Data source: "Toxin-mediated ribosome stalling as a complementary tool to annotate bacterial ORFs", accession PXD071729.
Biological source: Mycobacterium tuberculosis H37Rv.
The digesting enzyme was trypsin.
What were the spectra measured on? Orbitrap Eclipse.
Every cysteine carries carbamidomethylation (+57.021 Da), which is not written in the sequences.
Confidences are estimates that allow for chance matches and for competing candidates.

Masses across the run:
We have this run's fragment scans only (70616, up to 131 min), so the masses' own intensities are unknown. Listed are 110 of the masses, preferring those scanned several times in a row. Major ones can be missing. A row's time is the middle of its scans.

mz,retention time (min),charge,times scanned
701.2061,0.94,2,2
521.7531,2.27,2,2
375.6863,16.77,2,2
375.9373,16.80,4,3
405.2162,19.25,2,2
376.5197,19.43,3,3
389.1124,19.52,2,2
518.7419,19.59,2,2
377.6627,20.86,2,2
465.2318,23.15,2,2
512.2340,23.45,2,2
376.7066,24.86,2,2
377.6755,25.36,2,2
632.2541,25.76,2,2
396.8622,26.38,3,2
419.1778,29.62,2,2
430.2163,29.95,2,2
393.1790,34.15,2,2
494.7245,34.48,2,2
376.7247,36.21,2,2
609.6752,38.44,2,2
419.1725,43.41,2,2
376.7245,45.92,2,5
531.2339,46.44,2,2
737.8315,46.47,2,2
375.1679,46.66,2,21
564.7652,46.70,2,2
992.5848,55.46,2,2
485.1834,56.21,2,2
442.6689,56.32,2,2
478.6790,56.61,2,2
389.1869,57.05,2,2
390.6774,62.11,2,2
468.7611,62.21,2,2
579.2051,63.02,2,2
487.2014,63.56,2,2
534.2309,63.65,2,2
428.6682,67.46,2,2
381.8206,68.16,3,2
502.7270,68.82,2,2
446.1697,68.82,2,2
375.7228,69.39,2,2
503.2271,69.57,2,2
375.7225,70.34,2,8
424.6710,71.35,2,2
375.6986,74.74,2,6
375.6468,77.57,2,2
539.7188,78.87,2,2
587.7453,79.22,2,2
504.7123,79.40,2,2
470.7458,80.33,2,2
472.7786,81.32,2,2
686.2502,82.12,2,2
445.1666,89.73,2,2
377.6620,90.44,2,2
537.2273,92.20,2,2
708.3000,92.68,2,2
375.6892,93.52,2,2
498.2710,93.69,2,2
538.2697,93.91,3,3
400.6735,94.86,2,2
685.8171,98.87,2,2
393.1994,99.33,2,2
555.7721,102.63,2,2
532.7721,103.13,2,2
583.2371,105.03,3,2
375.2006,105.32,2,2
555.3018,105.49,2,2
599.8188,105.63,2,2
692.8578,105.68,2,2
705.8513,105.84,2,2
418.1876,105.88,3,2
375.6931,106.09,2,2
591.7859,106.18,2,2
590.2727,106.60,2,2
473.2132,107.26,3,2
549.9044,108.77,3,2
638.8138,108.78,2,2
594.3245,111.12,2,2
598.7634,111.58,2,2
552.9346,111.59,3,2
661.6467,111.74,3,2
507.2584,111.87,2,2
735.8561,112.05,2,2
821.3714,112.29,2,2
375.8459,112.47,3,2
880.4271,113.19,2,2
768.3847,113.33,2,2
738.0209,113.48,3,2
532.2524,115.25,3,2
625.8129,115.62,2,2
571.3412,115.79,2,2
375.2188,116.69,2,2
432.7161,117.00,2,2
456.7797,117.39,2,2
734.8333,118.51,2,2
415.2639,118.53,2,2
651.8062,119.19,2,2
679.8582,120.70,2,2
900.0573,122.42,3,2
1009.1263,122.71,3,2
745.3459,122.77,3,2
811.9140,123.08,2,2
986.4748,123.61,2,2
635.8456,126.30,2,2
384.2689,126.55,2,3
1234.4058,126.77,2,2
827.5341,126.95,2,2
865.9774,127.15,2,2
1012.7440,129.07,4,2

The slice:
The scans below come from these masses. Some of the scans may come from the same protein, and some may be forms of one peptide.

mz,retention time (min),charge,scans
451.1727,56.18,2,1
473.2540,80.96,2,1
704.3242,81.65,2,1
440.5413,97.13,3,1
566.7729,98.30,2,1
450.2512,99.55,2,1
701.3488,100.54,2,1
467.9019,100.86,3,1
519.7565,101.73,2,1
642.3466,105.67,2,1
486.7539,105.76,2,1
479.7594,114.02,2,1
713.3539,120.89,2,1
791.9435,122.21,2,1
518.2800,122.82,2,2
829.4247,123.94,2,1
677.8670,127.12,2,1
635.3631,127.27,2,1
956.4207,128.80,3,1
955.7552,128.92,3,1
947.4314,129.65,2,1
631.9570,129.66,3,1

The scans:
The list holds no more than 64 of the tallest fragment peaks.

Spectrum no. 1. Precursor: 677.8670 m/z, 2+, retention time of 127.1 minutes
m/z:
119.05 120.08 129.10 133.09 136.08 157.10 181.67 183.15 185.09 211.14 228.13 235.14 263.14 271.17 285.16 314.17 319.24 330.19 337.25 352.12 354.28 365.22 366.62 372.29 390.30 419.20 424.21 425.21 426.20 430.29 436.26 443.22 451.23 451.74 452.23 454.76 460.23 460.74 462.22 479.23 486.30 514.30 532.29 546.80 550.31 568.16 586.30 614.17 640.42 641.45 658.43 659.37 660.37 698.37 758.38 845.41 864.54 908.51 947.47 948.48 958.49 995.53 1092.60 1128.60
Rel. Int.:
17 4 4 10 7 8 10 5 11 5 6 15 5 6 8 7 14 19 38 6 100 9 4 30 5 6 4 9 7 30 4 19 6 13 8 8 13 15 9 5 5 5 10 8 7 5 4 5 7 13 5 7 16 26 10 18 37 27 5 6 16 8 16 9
Peak annotations: y6 (698.37), y8 +PL (908.51), y8(2+) (454.76), y10 +PS (1092.60), y10(2+) (546.80), b2 +VY (263.14), y1-H2O (129.10), a2 (235.14), immonium Y (136.08)
Putative peptide: VYPSPLPDEPLK
Estimated probability: 90%
Other candidates: none in contention

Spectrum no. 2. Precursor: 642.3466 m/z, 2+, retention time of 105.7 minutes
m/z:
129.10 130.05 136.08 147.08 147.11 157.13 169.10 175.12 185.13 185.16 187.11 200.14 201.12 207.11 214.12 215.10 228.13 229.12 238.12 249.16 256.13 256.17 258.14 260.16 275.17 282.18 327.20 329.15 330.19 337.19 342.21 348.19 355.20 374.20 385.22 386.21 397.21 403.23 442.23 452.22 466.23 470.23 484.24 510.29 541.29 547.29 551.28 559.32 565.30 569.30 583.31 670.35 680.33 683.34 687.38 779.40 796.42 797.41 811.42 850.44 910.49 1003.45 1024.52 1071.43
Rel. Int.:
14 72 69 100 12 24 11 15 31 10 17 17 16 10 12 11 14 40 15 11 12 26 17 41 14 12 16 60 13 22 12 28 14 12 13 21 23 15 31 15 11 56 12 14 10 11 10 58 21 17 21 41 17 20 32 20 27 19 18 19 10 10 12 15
Peak annotations: y1 +Q (147.08), y2 +I (260.16), y3 +N (374.20), y6 +VDV (687.38), b2 +ID (229.12), b3 +L (342.21), b5 +PA (510.29), b8 +SVD (811.42), b9 +V (910.49), b10 +N (1024.52), y1-NH3 (130.05), a2 (201.12), int(PAS-H2O) (238.12), int(PAS) (256.13), int(ASV) (258.14), int(LPA) (282.18), int(VNI) (327.20), int(DVN) (329.15), int(PASV) (355.20), int(DLPA) (397.21), int(DVNI) (442.23), int(PASVD) (470.23), int(PASVDV) (569.30)
Putative peptide: IDLPASVDVNIQ
Estimated probability: 99%
Other candidates: none in contention

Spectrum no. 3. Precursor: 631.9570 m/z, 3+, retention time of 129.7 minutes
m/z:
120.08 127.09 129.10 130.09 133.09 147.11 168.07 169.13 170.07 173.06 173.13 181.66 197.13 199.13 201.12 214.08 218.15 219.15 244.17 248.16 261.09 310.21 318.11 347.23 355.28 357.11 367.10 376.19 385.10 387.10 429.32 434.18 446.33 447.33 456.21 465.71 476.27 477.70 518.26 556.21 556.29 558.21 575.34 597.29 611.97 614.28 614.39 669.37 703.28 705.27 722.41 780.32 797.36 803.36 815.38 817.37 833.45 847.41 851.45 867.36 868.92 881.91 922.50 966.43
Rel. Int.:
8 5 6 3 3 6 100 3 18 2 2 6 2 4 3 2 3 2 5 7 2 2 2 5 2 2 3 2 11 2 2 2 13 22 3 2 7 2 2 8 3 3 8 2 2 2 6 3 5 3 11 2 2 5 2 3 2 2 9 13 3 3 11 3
Peak annotations: y1 +K (147.11), y2 +A (218.15), y5 +NAD (518.26), y7 +M(+15.99)D (780.32), y8 +S (867.36), y8(2+) (434.18), y9 +V (966.43), b2 +DG (173.06), b5 +SPV (456.21), y1-H2O (129.10), y1-NH3 (130.09), y2-NH3 (201.12), b8-H2O (797.36)
Putative peptide: DGSPVIMDLVSM(+15.99)DNADAK
Estimated probability: 90%
Other candidates: none in contention

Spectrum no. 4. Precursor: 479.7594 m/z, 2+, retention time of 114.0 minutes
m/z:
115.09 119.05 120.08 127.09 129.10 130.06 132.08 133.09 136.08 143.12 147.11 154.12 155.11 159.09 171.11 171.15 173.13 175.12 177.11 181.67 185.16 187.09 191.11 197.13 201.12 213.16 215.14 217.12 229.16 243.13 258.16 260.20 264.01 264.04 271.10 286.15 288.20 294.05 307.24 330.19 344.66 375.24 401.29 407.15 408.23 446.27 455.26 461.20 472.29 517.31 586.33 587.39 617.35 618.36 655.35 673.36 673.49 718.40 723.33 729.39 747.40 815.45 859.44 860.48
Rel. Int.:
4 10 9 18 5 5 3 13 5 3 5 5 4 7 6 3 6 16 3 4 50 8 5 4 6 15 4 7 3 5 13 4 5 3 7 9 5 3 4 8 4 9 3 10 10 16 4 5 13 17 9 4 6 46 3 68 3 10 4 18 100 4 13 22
Peak annotations: y1 +R (175.12), y3 +TV (375.24), y4 +P (472.29), y5 +N (586.33), y6 +S (673.36), y7 +W (859.44), b2 +VW (286.15), y4-NH3 (455.26), y6-H2O (655.35), a2 (258.16), immonium W (159.09)
Putative peptide: VWSNPTVR
Estimated probability: 99%
Other candidates: none in contention
Likely interfering peptide: VLETAASLR [z=2] - b2 (213.16), y2 (288.20), y4 (446.27), y5 (517.31), y6 (618.36), y7 (747.40), y8 (860.48)

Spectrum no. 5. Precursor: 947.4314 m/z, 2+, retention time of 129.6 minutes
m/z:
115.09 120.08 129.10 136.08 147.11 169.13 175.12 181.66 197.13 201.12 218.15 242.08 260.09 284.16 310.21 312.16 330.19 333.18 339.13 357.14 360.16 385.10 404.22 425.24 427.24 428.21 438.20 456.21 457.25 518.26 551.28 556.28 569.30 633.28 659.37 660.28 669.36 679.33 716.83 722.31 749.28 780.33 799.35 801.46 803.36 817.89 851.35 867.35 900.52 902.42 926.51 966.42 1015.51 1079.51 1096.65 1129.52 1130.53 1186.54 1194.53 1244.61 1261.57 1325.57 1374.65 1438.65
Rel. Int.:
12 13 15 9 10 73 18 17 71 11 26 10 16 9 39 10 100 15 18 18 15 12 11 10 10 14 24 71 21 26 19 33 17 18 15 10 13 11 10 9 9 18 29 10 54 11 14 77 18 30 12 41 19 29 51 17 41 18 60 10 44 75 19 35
The same neutral mass as scan 3, at another charge and at about the same time. The peaks in common include that scan's b5, y1, y2, y5, y8 and y9.
Peak annotations: y1 +K (147.11), y2 +A (218.15), y3 +D (333.18), y4 +A (404.22), y5 +N (518.26), y6 +D (633.28), y8 +SM(+15.99) (867.35), y9 +V (966.42), y10 +L (1079.51), y11 +D (1194.53), y12 +M (1325.57), y13 +I (1438.65), y15(2+) +PV (817.89), b3 +DGS (260.09), b4 +P (357.14), b5 +V (456.21), b6 +I (569.30), y1-H2O (129.10), y2-NH3 (201.12), y8-CH4SO (803.36), y9-CH4SO (902.42), y11-CH4SO (1130.53), y12-CH4SO (1261.57), b3-H2O (242.08), b4-H2O (339.13), b5-H2O (438.20), b6-H2O (551.28), a5 (428.21), int(PV-CO) (169.13), int(PV) (197.13), int(SPV) (284.16), int(PVI) (310.21), int(IMD) (360.16), int(PVIMD) (556.28), int(PVIMDL) (669.36)
Putative peptide: DGSPVIMDLVSM(+15.99)DNADAK
Estimated probability: 99%
Other candidates: none in contention

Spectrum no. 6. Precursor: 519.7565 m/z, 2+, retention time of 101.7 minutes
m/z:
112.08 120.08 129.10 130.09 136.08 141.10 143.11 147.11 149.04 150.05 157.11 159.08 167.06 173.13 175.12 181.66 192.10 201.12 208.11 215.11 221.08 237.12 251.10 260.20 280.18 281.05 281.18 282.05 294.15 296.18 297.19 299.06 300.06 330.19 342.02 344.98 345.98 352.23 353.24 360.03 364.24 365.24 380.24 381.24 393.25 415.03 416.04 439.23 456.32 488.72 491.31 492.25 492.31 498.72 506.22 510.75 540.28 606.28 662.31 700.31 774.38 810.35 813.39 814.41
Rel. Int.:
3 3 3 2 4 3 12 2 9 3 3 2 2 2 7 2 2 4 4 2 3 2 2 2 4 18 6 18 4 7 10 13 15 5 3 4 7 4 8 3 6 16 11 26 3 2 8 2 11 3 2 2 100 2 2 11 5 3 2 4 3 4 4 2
Peak annotations: y1 +R (175.12), y3 +TY (439.23), y4 +T (540.28), y5 +C (700.31), y6 +L (813.39), y1-H2O (157.11), b2-H2O (208.11), p-H2O(2+) (510.75), immonium Y (136.08)
Putative peptide: QPLCTTYR
Estimated probability: 90%
Other candidates: none in contention

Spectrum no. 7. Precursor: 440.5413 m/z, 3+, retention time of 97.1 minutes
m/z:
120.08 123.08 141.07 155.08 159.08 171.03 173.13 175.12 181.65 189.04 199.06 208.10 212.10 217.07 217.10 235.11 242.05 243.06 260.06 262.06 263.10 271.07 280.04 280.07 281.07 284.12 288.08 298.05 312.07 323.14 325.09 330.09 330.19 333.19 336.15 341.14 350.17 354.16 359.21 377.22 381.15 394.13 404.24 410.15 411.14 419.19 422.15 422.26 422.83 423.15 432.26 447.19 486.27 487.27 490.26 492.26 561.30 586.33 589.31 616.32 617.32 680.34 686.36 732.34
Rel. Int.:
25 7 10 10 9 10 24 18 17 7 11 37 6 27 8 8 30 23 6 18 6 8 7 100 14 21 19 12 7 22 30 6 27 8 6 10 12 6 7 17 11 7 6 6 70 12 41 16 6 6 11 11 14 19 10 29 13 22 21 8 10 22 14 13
Peak annotations: y1 +R (175.12), y4 +PGY (492.26), y5 +P (589.31), y6 +P (686.36), b3 +GEP (284.12), a2 (159.08)
Putative peptide: GEPADYPPPGYR via the M+1 peak
Estimated probability: 85%
Other candidates: none in contention

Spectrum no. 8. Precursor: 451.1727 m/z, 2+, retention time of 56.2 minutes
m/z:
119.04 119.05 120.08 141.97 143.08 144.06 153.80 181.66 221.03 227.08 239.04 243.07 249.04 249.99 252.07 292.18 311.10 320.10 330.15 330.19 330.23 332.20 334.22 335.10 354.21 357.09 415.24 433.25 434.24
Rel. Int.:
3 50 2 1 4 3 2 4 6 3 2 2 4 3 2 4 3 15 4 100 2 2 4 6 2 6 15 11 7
Peak annotations: none
Putative peptide: no reliable match

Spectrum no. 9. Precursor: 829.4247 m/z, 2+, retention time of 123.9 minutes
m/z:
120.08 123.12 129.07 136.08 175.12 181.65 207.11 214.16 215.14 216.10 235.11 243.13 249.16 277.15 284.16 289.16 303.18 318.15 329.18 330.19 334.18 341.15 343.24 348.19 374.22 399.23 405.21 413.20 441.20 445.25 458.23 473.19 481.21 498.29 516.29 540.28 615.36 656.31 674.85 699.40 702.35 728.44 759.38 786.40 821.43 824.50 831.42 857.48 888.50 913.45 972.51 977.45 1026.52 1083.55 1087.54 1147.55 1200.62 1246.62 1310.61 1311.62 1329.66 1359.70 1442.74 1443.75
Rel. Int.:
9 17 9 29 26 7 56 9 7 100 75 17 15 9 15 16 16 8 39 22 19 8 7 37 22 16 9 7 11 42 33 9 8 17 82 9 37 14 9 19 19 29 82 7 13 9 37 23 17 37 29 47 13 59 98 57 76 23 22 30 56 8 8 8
Peak annotations: y1 +R (175.12), y2 +Q (303.18), y3 +A (374.22), y4 +A (445.25), y5 +A (516.29), y6 +V (615.36), y7 +L (728.44), y8 +E (857.48), y9 +D (972.51), y10 +D (1087.54), y11 +I (1200.62), y12 +E (1329.66), y13 +I (1442.74), b2 +TN (216.10), b3 +I (329.18), b4 +E (458.23), b4-NH3 (441.20), int(IE-CO) (215.14), int(IE) (243.13), int(EIDD) (473.19), y13 iso1 (1443.75)
Putative peptide: TNIEIDDELVAAAQR
Estimated probability: 99%
Other candidates: none in contention
Likely interfering peptide: AYLYGLM(+15.99)AGGEAGVNR [z=2] - b2 (235.11), y2 (289.16), b3 (348.19), y7 (702.35), y8 (759.38), y10 (977.45), y12 (1147.55), y13 (1310.61)

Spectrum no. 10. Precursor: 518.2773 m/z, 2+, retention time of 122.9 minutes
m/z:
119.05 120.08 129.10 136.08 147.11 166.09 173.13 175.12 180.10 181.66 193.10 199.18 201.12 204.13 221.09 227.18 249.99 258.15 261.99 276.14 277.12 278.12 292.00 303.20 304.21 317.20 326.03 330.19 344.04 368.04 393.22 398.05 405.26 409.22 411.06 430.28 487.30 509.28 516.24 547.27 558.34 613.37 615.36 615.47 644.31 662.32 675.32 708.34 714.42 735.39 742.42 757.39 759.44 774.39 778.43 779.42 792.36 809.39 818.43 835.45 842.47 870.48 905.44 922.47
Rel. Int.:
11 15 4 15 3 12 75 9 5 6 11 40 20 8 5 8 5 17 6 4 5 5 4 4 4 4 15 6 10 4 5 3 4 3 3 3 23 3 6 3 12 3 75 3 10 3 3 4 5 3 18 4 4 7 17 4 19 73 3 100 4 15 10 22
Peak annotations: y1 +F (166.09), y5 (708.34), y6 +T (809.39), y7 +I (922.47), b2 +II (227.18), b5 +TRE (613.37), b6 +E (742.42), b7 +Q (870.48), y2-H2O (276.14), y2-NH3 (277.12), y6-NH3 (792.36), y7-NH3 (905.44), a2 (199.18), a6 (714.42), int(TREE) (516.24), immonium F (120.08)
Putative peptide: IITREEQF
Estimated probability: 99%
Other candidates: none in contention
Likely interfering peptide: SLGYGAGLAAR [z=2] - y1 (175.12), b2 (201.12), b3 (258.15), y3 (317.20), y4 (430.28), y5 (487.30), y6 (558.34), y7 (615.36), y8 (778.43), y9 (835.45)

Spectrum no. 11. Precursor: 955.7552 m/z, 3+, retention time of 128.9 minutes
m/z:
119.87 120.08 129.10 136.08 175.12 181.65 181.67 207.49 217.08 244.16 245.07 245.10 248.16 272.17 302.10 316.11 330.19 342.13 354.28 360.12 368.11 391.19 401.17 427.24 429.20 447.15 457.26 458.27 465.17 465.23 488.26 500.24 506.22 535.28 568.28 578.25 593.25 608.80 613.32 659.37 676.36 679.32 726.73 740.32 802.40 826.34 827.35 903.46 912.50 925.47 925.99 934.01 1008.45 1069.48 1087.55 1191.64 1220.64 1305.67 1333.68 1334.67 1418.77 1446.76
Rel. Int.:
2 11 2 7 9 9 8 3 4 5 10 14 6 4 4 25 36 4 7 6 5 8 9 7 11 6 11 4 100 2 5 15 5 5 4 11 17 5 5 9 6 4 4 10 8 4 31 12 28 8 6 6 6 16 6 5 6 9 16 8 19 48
Peak annotations: y1 +R (175.12), y3 +TD (391.19), y4 +D (506.22), y5 +S (593.25), y6 +F (740.32), y7 +S (827.35), y9 +IE (1069.48), b2 +DE (245.07), b3 +A (316.11), b4 +L (429.20), b5 +A (500.24), b6 +L (613.32), a2 (217.08), immonium F (120.08)
Putative peptide: DEALALQGSGFDFSNDEIESFSDTDR
Estimated probability: 90%
Other candidates: none in contention

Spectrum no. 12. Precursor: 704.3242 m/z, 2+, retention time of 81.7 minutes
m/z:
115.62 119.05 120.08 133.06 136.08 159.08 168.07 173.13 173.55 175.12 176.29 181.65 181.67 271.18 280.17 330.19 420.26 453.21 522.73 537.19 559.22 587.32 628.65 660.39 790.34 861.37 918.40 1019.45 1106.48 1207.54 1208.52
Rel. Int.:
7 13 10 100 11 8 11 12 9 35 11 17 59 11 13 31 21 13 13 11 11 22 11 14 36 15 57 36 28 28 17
Peak annotations: y1 +R (175.12), y3 +YD (453.21), y6 +SYS (790.34), y8 +GA (918.40), y9 +T (1019.45), y10 +S (1106.48), y11 +T (1207.54), a2 (173.13), immonium Y (136.08)
Putative peptide: VTTSTGASYSYDR
Estimated probability: 99%
Other candidates: none in contention

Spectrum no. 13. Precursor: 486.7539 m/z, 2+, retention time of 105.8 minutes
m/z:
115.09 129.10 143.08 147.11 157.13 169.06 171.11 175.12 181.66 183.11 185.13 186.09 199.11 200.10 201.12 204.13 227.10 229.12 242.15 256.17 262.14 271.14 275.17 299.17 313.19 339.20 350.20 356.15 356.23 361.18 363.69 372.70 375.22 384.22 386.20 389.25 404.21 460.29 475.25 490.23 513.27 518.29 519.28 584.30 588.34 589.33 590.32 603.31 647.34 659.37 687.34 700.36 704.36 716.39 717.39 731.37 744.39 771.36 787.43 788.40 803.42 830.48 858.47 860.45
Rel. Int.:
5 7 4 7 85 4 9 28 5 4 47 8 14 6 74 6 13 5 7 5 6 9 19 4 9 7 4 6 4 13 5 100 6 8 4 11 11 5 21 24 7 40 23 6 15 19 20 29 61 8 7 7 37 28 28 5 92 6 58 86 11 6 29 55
Peak annotations: y1 +R (175.12), y3 +TL (389.25), y4 +E (518.29), y5 +E (647.34), y6 +P (744.39), y6(2+) (372.70), b2 +DL (229.12), y6-H2O(2+) (363.69), a2 (201.12), int(PEE) (356.15)
Putative peptide: DLPEETLR
Estimated probability: 99%
Other candidates: none in contention
Likely interfering peptide: IAAGALAEAGK [z=2] - y1 (147.11), b2 (185.13), y2 (204.13), b3 (256.17), y3 (275.17), b4 (313.19), b5 (384.22), y4 (404.21), y5 (475.25), y6 (588.34), y7 (659.37), y8 (716.39), y9 (787.43), y10 (858.47)

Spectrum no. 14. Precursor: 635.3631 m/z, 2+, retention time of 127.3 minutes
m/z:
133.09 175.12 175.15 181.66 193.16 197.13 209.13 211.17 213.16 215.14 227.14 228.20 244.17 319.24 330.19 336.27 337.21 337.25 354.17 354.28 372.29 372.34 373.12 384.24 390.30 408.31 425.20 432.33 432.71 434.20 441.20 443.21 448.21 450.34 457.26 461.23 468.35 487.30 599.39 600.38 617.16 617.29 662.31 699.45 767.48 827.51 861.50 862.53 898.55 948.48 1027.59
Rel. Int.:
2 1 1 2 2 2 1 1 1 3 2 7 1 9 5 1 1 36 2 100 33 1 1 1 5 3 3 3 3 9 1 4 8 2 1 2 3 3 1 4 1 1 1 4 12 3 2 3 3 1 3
Peak annotations: y1 +R (175.12), y4 +ALQ (487.30), y5 +I (600.38), y6 +V (699.45), y7 +Q (827.51), y8 +A (898.55), y9 +E (1027.59), b4 (443.21), b3-H2O (354.17), b4-H2O (425.20), a2 (215.14)
Putative peptide: ELEAQVIALQR
Estimated probability: 90%
Other candidates: none in contention

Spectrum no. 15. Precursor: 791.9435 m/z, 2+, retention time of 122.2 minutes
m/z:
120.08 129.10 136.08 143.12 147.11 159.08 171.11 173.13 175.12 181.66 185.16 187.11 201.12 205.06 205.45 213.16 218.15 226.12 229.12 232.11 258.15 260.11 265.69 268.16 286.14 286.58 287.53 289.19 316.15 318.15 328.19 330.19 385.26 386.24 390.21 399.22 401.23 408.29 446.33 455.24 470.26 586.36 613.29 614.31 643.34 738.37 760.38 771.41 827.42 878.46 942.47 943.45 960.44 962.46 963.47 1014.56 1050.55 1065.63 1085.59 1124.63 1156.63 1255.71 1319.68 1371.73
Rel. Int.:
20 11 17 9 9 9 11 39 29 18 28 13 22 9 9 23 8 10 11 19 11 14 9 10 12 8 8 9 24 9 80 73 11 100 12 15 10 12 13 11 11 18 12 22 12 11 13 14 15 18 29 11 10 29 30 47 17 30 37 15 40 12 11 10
Peak annotations: y1 +K (147.11), y2 +A (218.15), y3 +A (289.19), y4 +P (386.24), y6 +SL (586.36), y11 (1014.56), y12 +A (1085.59), y13 +A (1156.63), y14 +V (1255.71), b2 +VL (213.16), b3 +D (328.19), y1-H2O (129.10), y2-NH3 (201.12), y10-H2O(2+) (470.26), a2 (185.16), int(DVA) (286.14)
Putative peptide: VLDVAAGSGNISLPAAK
Estimated probability: 99%
Other candidates: none in contention

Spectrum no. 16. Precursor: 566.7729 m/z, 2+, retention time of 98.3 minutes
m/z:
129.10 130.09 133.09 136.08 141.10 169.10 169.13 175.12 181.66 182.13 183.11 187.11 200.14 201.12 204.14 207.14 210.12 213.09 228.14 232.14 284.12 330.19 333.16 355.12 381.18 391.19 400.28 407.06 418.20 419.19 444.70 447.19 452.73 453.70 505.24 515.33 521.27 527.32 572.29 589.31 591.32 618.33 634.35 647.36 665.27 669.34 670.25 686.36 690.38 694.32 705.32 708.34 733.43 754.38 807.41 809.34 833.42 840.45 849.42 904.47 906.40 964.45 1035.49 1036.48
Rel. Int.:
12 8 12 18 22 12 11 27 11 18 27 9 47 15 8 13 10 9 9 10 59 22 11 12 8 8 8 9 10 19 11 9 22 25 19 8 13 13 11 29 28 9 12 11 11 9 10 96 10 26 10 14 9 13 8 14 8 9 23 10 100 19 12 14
Peak annotations: y1 +R (175.12), y5 (589.31), y6 +P (686.36), y7 +Y (849.42), y8 +D (964.45), y9 +A (1035.49), b2 +PA (169.10), b3 +D (284.12), b4 +Y (447.19), y5-NH3 (572.29), y6-NH3 (669.34), a2 (141.10), a4 (419.19), immonium Y (136.08)
Putative peptide: PADYPPPGYR
Estimated probability: 99%
Other candidates: none in contention

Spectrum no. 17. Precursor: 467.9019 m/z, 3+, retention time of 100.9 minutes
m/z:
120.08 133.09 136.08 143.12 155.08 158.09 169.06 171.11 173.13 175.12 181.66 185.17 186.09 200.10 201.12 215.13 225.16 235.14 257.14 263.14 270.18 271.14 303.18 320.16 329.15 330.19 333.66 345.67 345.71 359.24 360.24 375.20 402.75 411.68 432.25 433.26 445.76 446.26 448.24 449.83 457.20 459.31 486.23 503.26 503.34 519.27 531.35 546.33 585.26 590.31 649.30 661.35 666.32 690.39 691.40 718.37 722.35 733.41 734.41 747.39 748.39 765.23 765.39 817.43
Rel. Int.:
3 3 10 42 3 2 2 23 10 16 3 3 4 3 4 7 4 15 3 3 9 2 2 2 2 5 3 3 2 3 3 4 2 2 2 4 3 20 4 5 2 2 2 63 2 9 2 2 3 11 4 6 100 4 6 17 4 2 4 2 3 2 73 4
Peak annotations: y1 +R (175.12), y3 +CL (448.24), y4 +A (519.27), y5 +A (590.31), y6 +A (661.35), y7 +G (718.37), y8 +V (817.43), b2 +GQ (186.09), b5 +EAA (457.20), b6 +Q (585.26), b2-NH3 (169.06), b7-H2O (666.32), a2 (158.09), int(GAA) (200.10), int(AAQ) (271.14), int(QEA) (329.15)
Putative peptide: GQEAAQVGAAACLR
Estimated probability: 99%
Other candidates: none in contention

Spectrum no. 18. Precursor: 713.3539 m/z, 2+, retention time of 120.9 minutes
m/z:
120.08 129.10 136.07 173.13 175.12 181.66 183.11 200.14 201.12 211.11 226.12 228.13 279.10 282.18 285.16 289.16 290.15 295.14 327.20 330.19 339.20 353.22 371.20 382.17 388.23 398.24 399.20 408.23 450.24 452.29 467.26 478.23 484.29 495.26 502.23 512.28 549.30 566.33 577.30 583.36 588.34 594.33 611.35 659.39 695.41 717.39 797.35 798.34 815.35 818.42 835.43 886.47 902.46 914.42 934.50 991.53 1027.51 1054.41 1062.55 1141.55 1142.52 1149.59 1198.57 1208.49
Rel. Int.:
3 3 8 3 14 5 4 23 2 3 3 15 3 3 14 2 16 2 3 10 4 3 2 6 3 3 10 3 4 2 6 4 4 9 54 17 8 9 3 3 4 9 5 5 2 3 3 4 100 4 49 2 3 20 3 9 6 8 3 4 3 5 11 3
Peak annotations: y1 +R (175.12), y2 +D (290.15), y4 +PD (502.23), y7 +PTD (815.35), y8 +V (914.42), y9 +L (1027.51), y10 +N (1141.55), y11 +G (1198.57), b2 +NL (228.13), b3 +G (285.16), b4 +N (399.20), b5 +L (512.28), b6 +V (611.35), y7-H2O (797.35), y7-NH3 (798.34), b2-NH3 (211.11), b4-NH3 (382.17), b5-NH3 (495.26), b6-NH3 (594.33), a2 (200.14), a5 (484.29), a6 (583.36), int(NLV) (327.20)
Putative peptide: NLGNLVPTDPDDR
Estimated probability: 99%
Other candidates: none in contention

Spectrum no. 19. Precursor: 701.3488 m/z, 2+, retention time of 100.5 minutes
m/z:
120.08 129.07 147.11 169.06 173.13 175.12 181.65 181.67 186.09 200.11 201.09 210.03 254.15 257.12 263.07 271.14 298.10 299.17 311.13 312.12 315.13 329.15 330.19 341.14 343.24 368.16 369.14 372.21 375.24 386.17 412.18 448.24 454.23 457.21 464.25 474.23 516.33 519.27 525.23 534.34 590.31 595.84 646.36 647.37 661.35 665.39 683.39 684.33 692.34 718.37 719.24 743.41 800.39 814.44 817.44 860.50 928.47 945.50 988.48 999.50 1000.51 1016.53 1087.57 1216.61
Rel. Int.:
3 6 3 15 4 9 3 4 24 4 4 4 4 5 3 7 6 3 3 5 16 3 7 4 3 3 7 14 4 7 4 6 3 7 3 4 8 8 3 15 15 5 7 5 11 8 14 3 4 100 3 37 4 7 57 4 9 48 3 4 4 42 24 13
Same neutral mass as scan 17, in a different charge state and at about the same time. Shared peaks include that scan's b5, y1, y3, y4, y5, y6, y7 and y8.
Peak annotations: y1 +R (175.12), y3 +CL (448.24), y4 +A (519.27), y5 +A (590.31), y6 +A (661.35), y7 +G (718.37), y8 +V (817.44), y9 +Q (945.50), y10 +A (1016.53), y11 +A (1087.57), y12 +E (1216.61), b2 +GQ (186.09), b3 +E (315.13), b4 +A (386.17), b5 +A (457.21), b7 +QV (684.33), y9-NH3 (928.47), b2-NH3 (169.06), b3-NH3 (298.10), b4-H2O (368.16), b4-NH3 (369.14), p-H2O(2+) (692.34), int(GA) (129.07), int(AQ) (200.11), int(EA) (201.09), int(AAQ) (271.14), int(AQV) (299.17), int(QEA-H2O) (311.13), int(QEA) (329.15)
Putative peptide: GQEAAQVGAAACLR
Estimated probability: 99%
Other candidates: none in contention

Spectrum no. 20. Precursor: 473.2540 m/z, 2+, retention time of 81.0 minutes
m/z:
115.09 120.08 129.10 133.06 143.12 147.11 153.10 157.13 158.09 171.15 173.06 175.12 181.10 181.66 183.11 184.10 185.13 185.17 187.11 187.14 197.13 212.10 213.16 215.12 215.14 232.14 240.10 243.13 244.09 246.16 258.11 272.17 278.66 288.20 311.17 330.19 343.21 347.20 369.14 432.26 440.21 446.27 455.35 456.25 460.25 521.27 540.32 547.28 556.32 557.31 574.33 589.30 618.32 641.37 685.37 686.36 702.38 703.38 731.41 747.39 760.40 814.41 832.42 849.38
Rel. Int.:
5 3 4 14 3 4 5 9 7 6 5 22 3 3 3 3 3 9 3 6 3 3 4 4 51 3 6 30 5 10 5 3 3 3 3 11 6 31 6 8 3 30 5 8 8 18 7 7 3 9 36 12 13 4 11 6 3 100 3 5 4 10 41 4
Peak annotations: y1 +R (175.12), y2 +A (246.16), y3 +T (347.20), y4 +V (446.27), y5 +Q (574.33), y6 +E (703.38), y7 +E (832.42), b2 +LE (243.13), y1-NH3 (158.09), y5-H2O (556.32), y5-NH3 (557.31), y5-H2O(2+) (278.66), y6-H2O (685.37), y7-H2O (814.41), a2 (215.14), int(EQ-H2O) (240.10), int(EQ) (258.11)
Putative peptide: LEEQVTAR
Estimated probability: 99%
Other candidates: none in contention
Likely interfering peptide: DGAIEVEGR [z=2] - b2 (173.06), y2 (232.14), b3 (244.09), y4 (460.25), y5 (589.30), y6 (702.38)

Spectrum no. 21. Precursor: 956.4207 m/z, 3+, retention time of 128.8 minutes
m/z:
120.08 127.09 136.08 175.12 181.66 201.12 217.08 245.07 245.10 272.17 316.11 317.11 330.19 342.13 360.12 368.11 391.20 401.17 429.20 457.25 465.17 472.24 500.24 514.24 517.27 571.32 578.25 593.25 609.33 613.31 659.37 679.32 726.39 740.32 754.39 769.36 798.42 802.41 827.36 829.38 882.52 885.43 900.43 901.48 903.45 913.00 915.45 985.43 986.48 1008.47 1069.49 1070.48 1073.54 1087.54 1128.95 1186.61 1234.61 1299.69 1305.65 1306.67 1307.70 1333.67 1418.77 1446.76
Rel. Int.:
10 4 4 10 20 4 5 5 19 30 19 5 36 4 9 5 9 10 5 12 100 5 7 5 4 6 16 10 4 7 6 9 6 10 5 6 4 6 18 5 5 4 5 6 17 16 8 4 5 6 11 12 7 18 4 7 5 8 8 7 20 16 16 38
Peak annotations: y1 +R (175.12), y3 +TD (391.20), y5 +SD (593.25), y6 +F (740.32), y7 +S (827.36), y9 +IE (1069.49), b2 +DE (245.07), b3 +A (316.11), b4 +L (429.20), b5 +A (500.24), b6 +L (613.31), b9 +QGS (885.43), y4-NH3(2+) (245.10), a2 (217.08), a5 (472.24), int(SND) (317.11), immonium F (120.08), y9 iso1 (1070.48)
Putative peptide: DEALALQGSGFDFSNDEIESFSDTDR via the M+2 peak
Estimated probability: 90%
Other candidates: none in contention

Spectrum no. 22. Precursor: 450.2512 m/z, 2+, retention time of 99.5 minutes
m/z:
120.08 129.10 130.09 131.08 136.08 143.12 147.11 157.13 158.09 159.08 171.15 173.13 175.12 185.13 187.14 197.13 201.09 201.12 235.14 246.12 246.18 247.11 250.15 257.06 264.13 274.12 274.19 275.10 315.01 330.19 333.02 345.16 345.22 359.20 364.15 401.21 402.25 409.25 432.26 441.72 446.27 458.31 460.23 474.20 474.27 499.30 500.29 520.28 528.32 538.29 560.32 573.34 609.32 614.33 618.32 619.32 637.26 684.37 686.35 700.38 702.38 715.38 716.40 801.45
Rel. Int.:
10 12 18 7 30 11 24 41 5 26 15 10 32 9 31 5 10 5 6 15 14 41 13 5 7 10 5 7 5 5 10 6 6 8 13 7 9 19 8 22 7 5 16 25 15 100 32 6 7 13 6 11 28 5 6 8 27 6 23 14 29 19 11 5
Peak annotations: y1 +R (175.12), y2 +V (274.19), y3 +A (345.22), y4 +G (402.25), y5 +P (499.30), y5(2+) (250.15), y6 +D (614.33), y7 +T (715.38), b2 +AI (185.13), y1-NH3 (158.09), a2 (157.13)
Putative peptide: AITDPGAVR
Estimated probability: 99%
Other candidates: none in contention

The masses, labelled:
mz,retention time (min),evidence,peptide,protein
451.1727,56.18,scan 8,no label,-
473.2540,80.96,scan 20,LEEQVTAR,bkdA
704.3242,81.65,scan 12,VTTSTGASYSYDR,Rv1812c (or a close relative)
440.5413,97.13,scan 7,GEPADYPPPGYR via the M+1 peak,sepF
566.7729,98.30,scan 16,PADYPPPGYR,sepF
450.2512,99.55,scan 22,AITDPGAVR,Cobalamin-independent methionine synthase MetE C-terminal/archaeal domain-containing protein (I6YAW3)
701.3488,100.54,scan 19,GQEAAQVGAAACLR,bkdA
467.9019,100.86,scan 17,GQEAAQVGAAACLR,bkdA
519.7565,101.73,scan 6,QPLCTTYR,ggtB
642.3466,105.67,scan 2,IDLPASVDVNIQ,rpsJ
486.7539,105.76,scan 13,DLPEETLR,bkdA
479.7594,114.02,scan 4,VWSNPTVR,Rv1496
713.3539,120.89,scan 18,NLGNLVPTDPDDR,carbonic anhydrase (P96878)
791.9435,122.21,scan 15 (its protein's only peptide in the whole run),VLDVAAGSGNISLPAAK,Rv1405c (rests on one peptide)
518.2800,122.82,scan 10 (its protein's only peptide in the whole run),IITREEQF,rplP (rests on one peptide)
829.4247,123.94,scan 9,TNIEIDDELVAAAQR,vapB15
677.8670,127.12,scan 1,VYPSPLPDEPLK,eccB1
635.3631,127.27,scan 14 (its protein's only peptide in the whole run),ELEAQVIALQR,Conserved protein (I6XGJ1) (rests on one peptide)
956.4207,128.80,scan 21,DEALALQGSGFDFSNDEIESFSDTDR via the M+2 peak,vapB15
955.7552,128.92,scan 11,DEALALQGSGFDFSNDEIESFSDTDR,vapB15
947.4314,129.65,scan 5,DGSPVIMDLVSM(+15.99)DNADAK,sepF
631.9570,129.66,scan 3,DGSPVIMDLVSM(+15.99)DNADAK,sepF

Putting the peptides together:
- Scans 3, 5, 7 and 16: 3 peptides of Cell division protein SepF (sepF, P9WGJ5). These scans cover residues 63-74 and 150-167 of its 218 residues.
- Scans 9, 11 and 21: 2 peptides of Antitoxin VapB15 (vapB15, P9WLM7). These scans cover residues 9-23 and 49-74 of its 80 residues.
- Scans 13, 17, 19 and 20: 3 peptides of 3-methyl-2-oxobutanoate dehydrogenase subunit alpha (bkdA, P9WIS3). These scans cover residues 38-45, 78-91 and 310-317 of its 367 residues.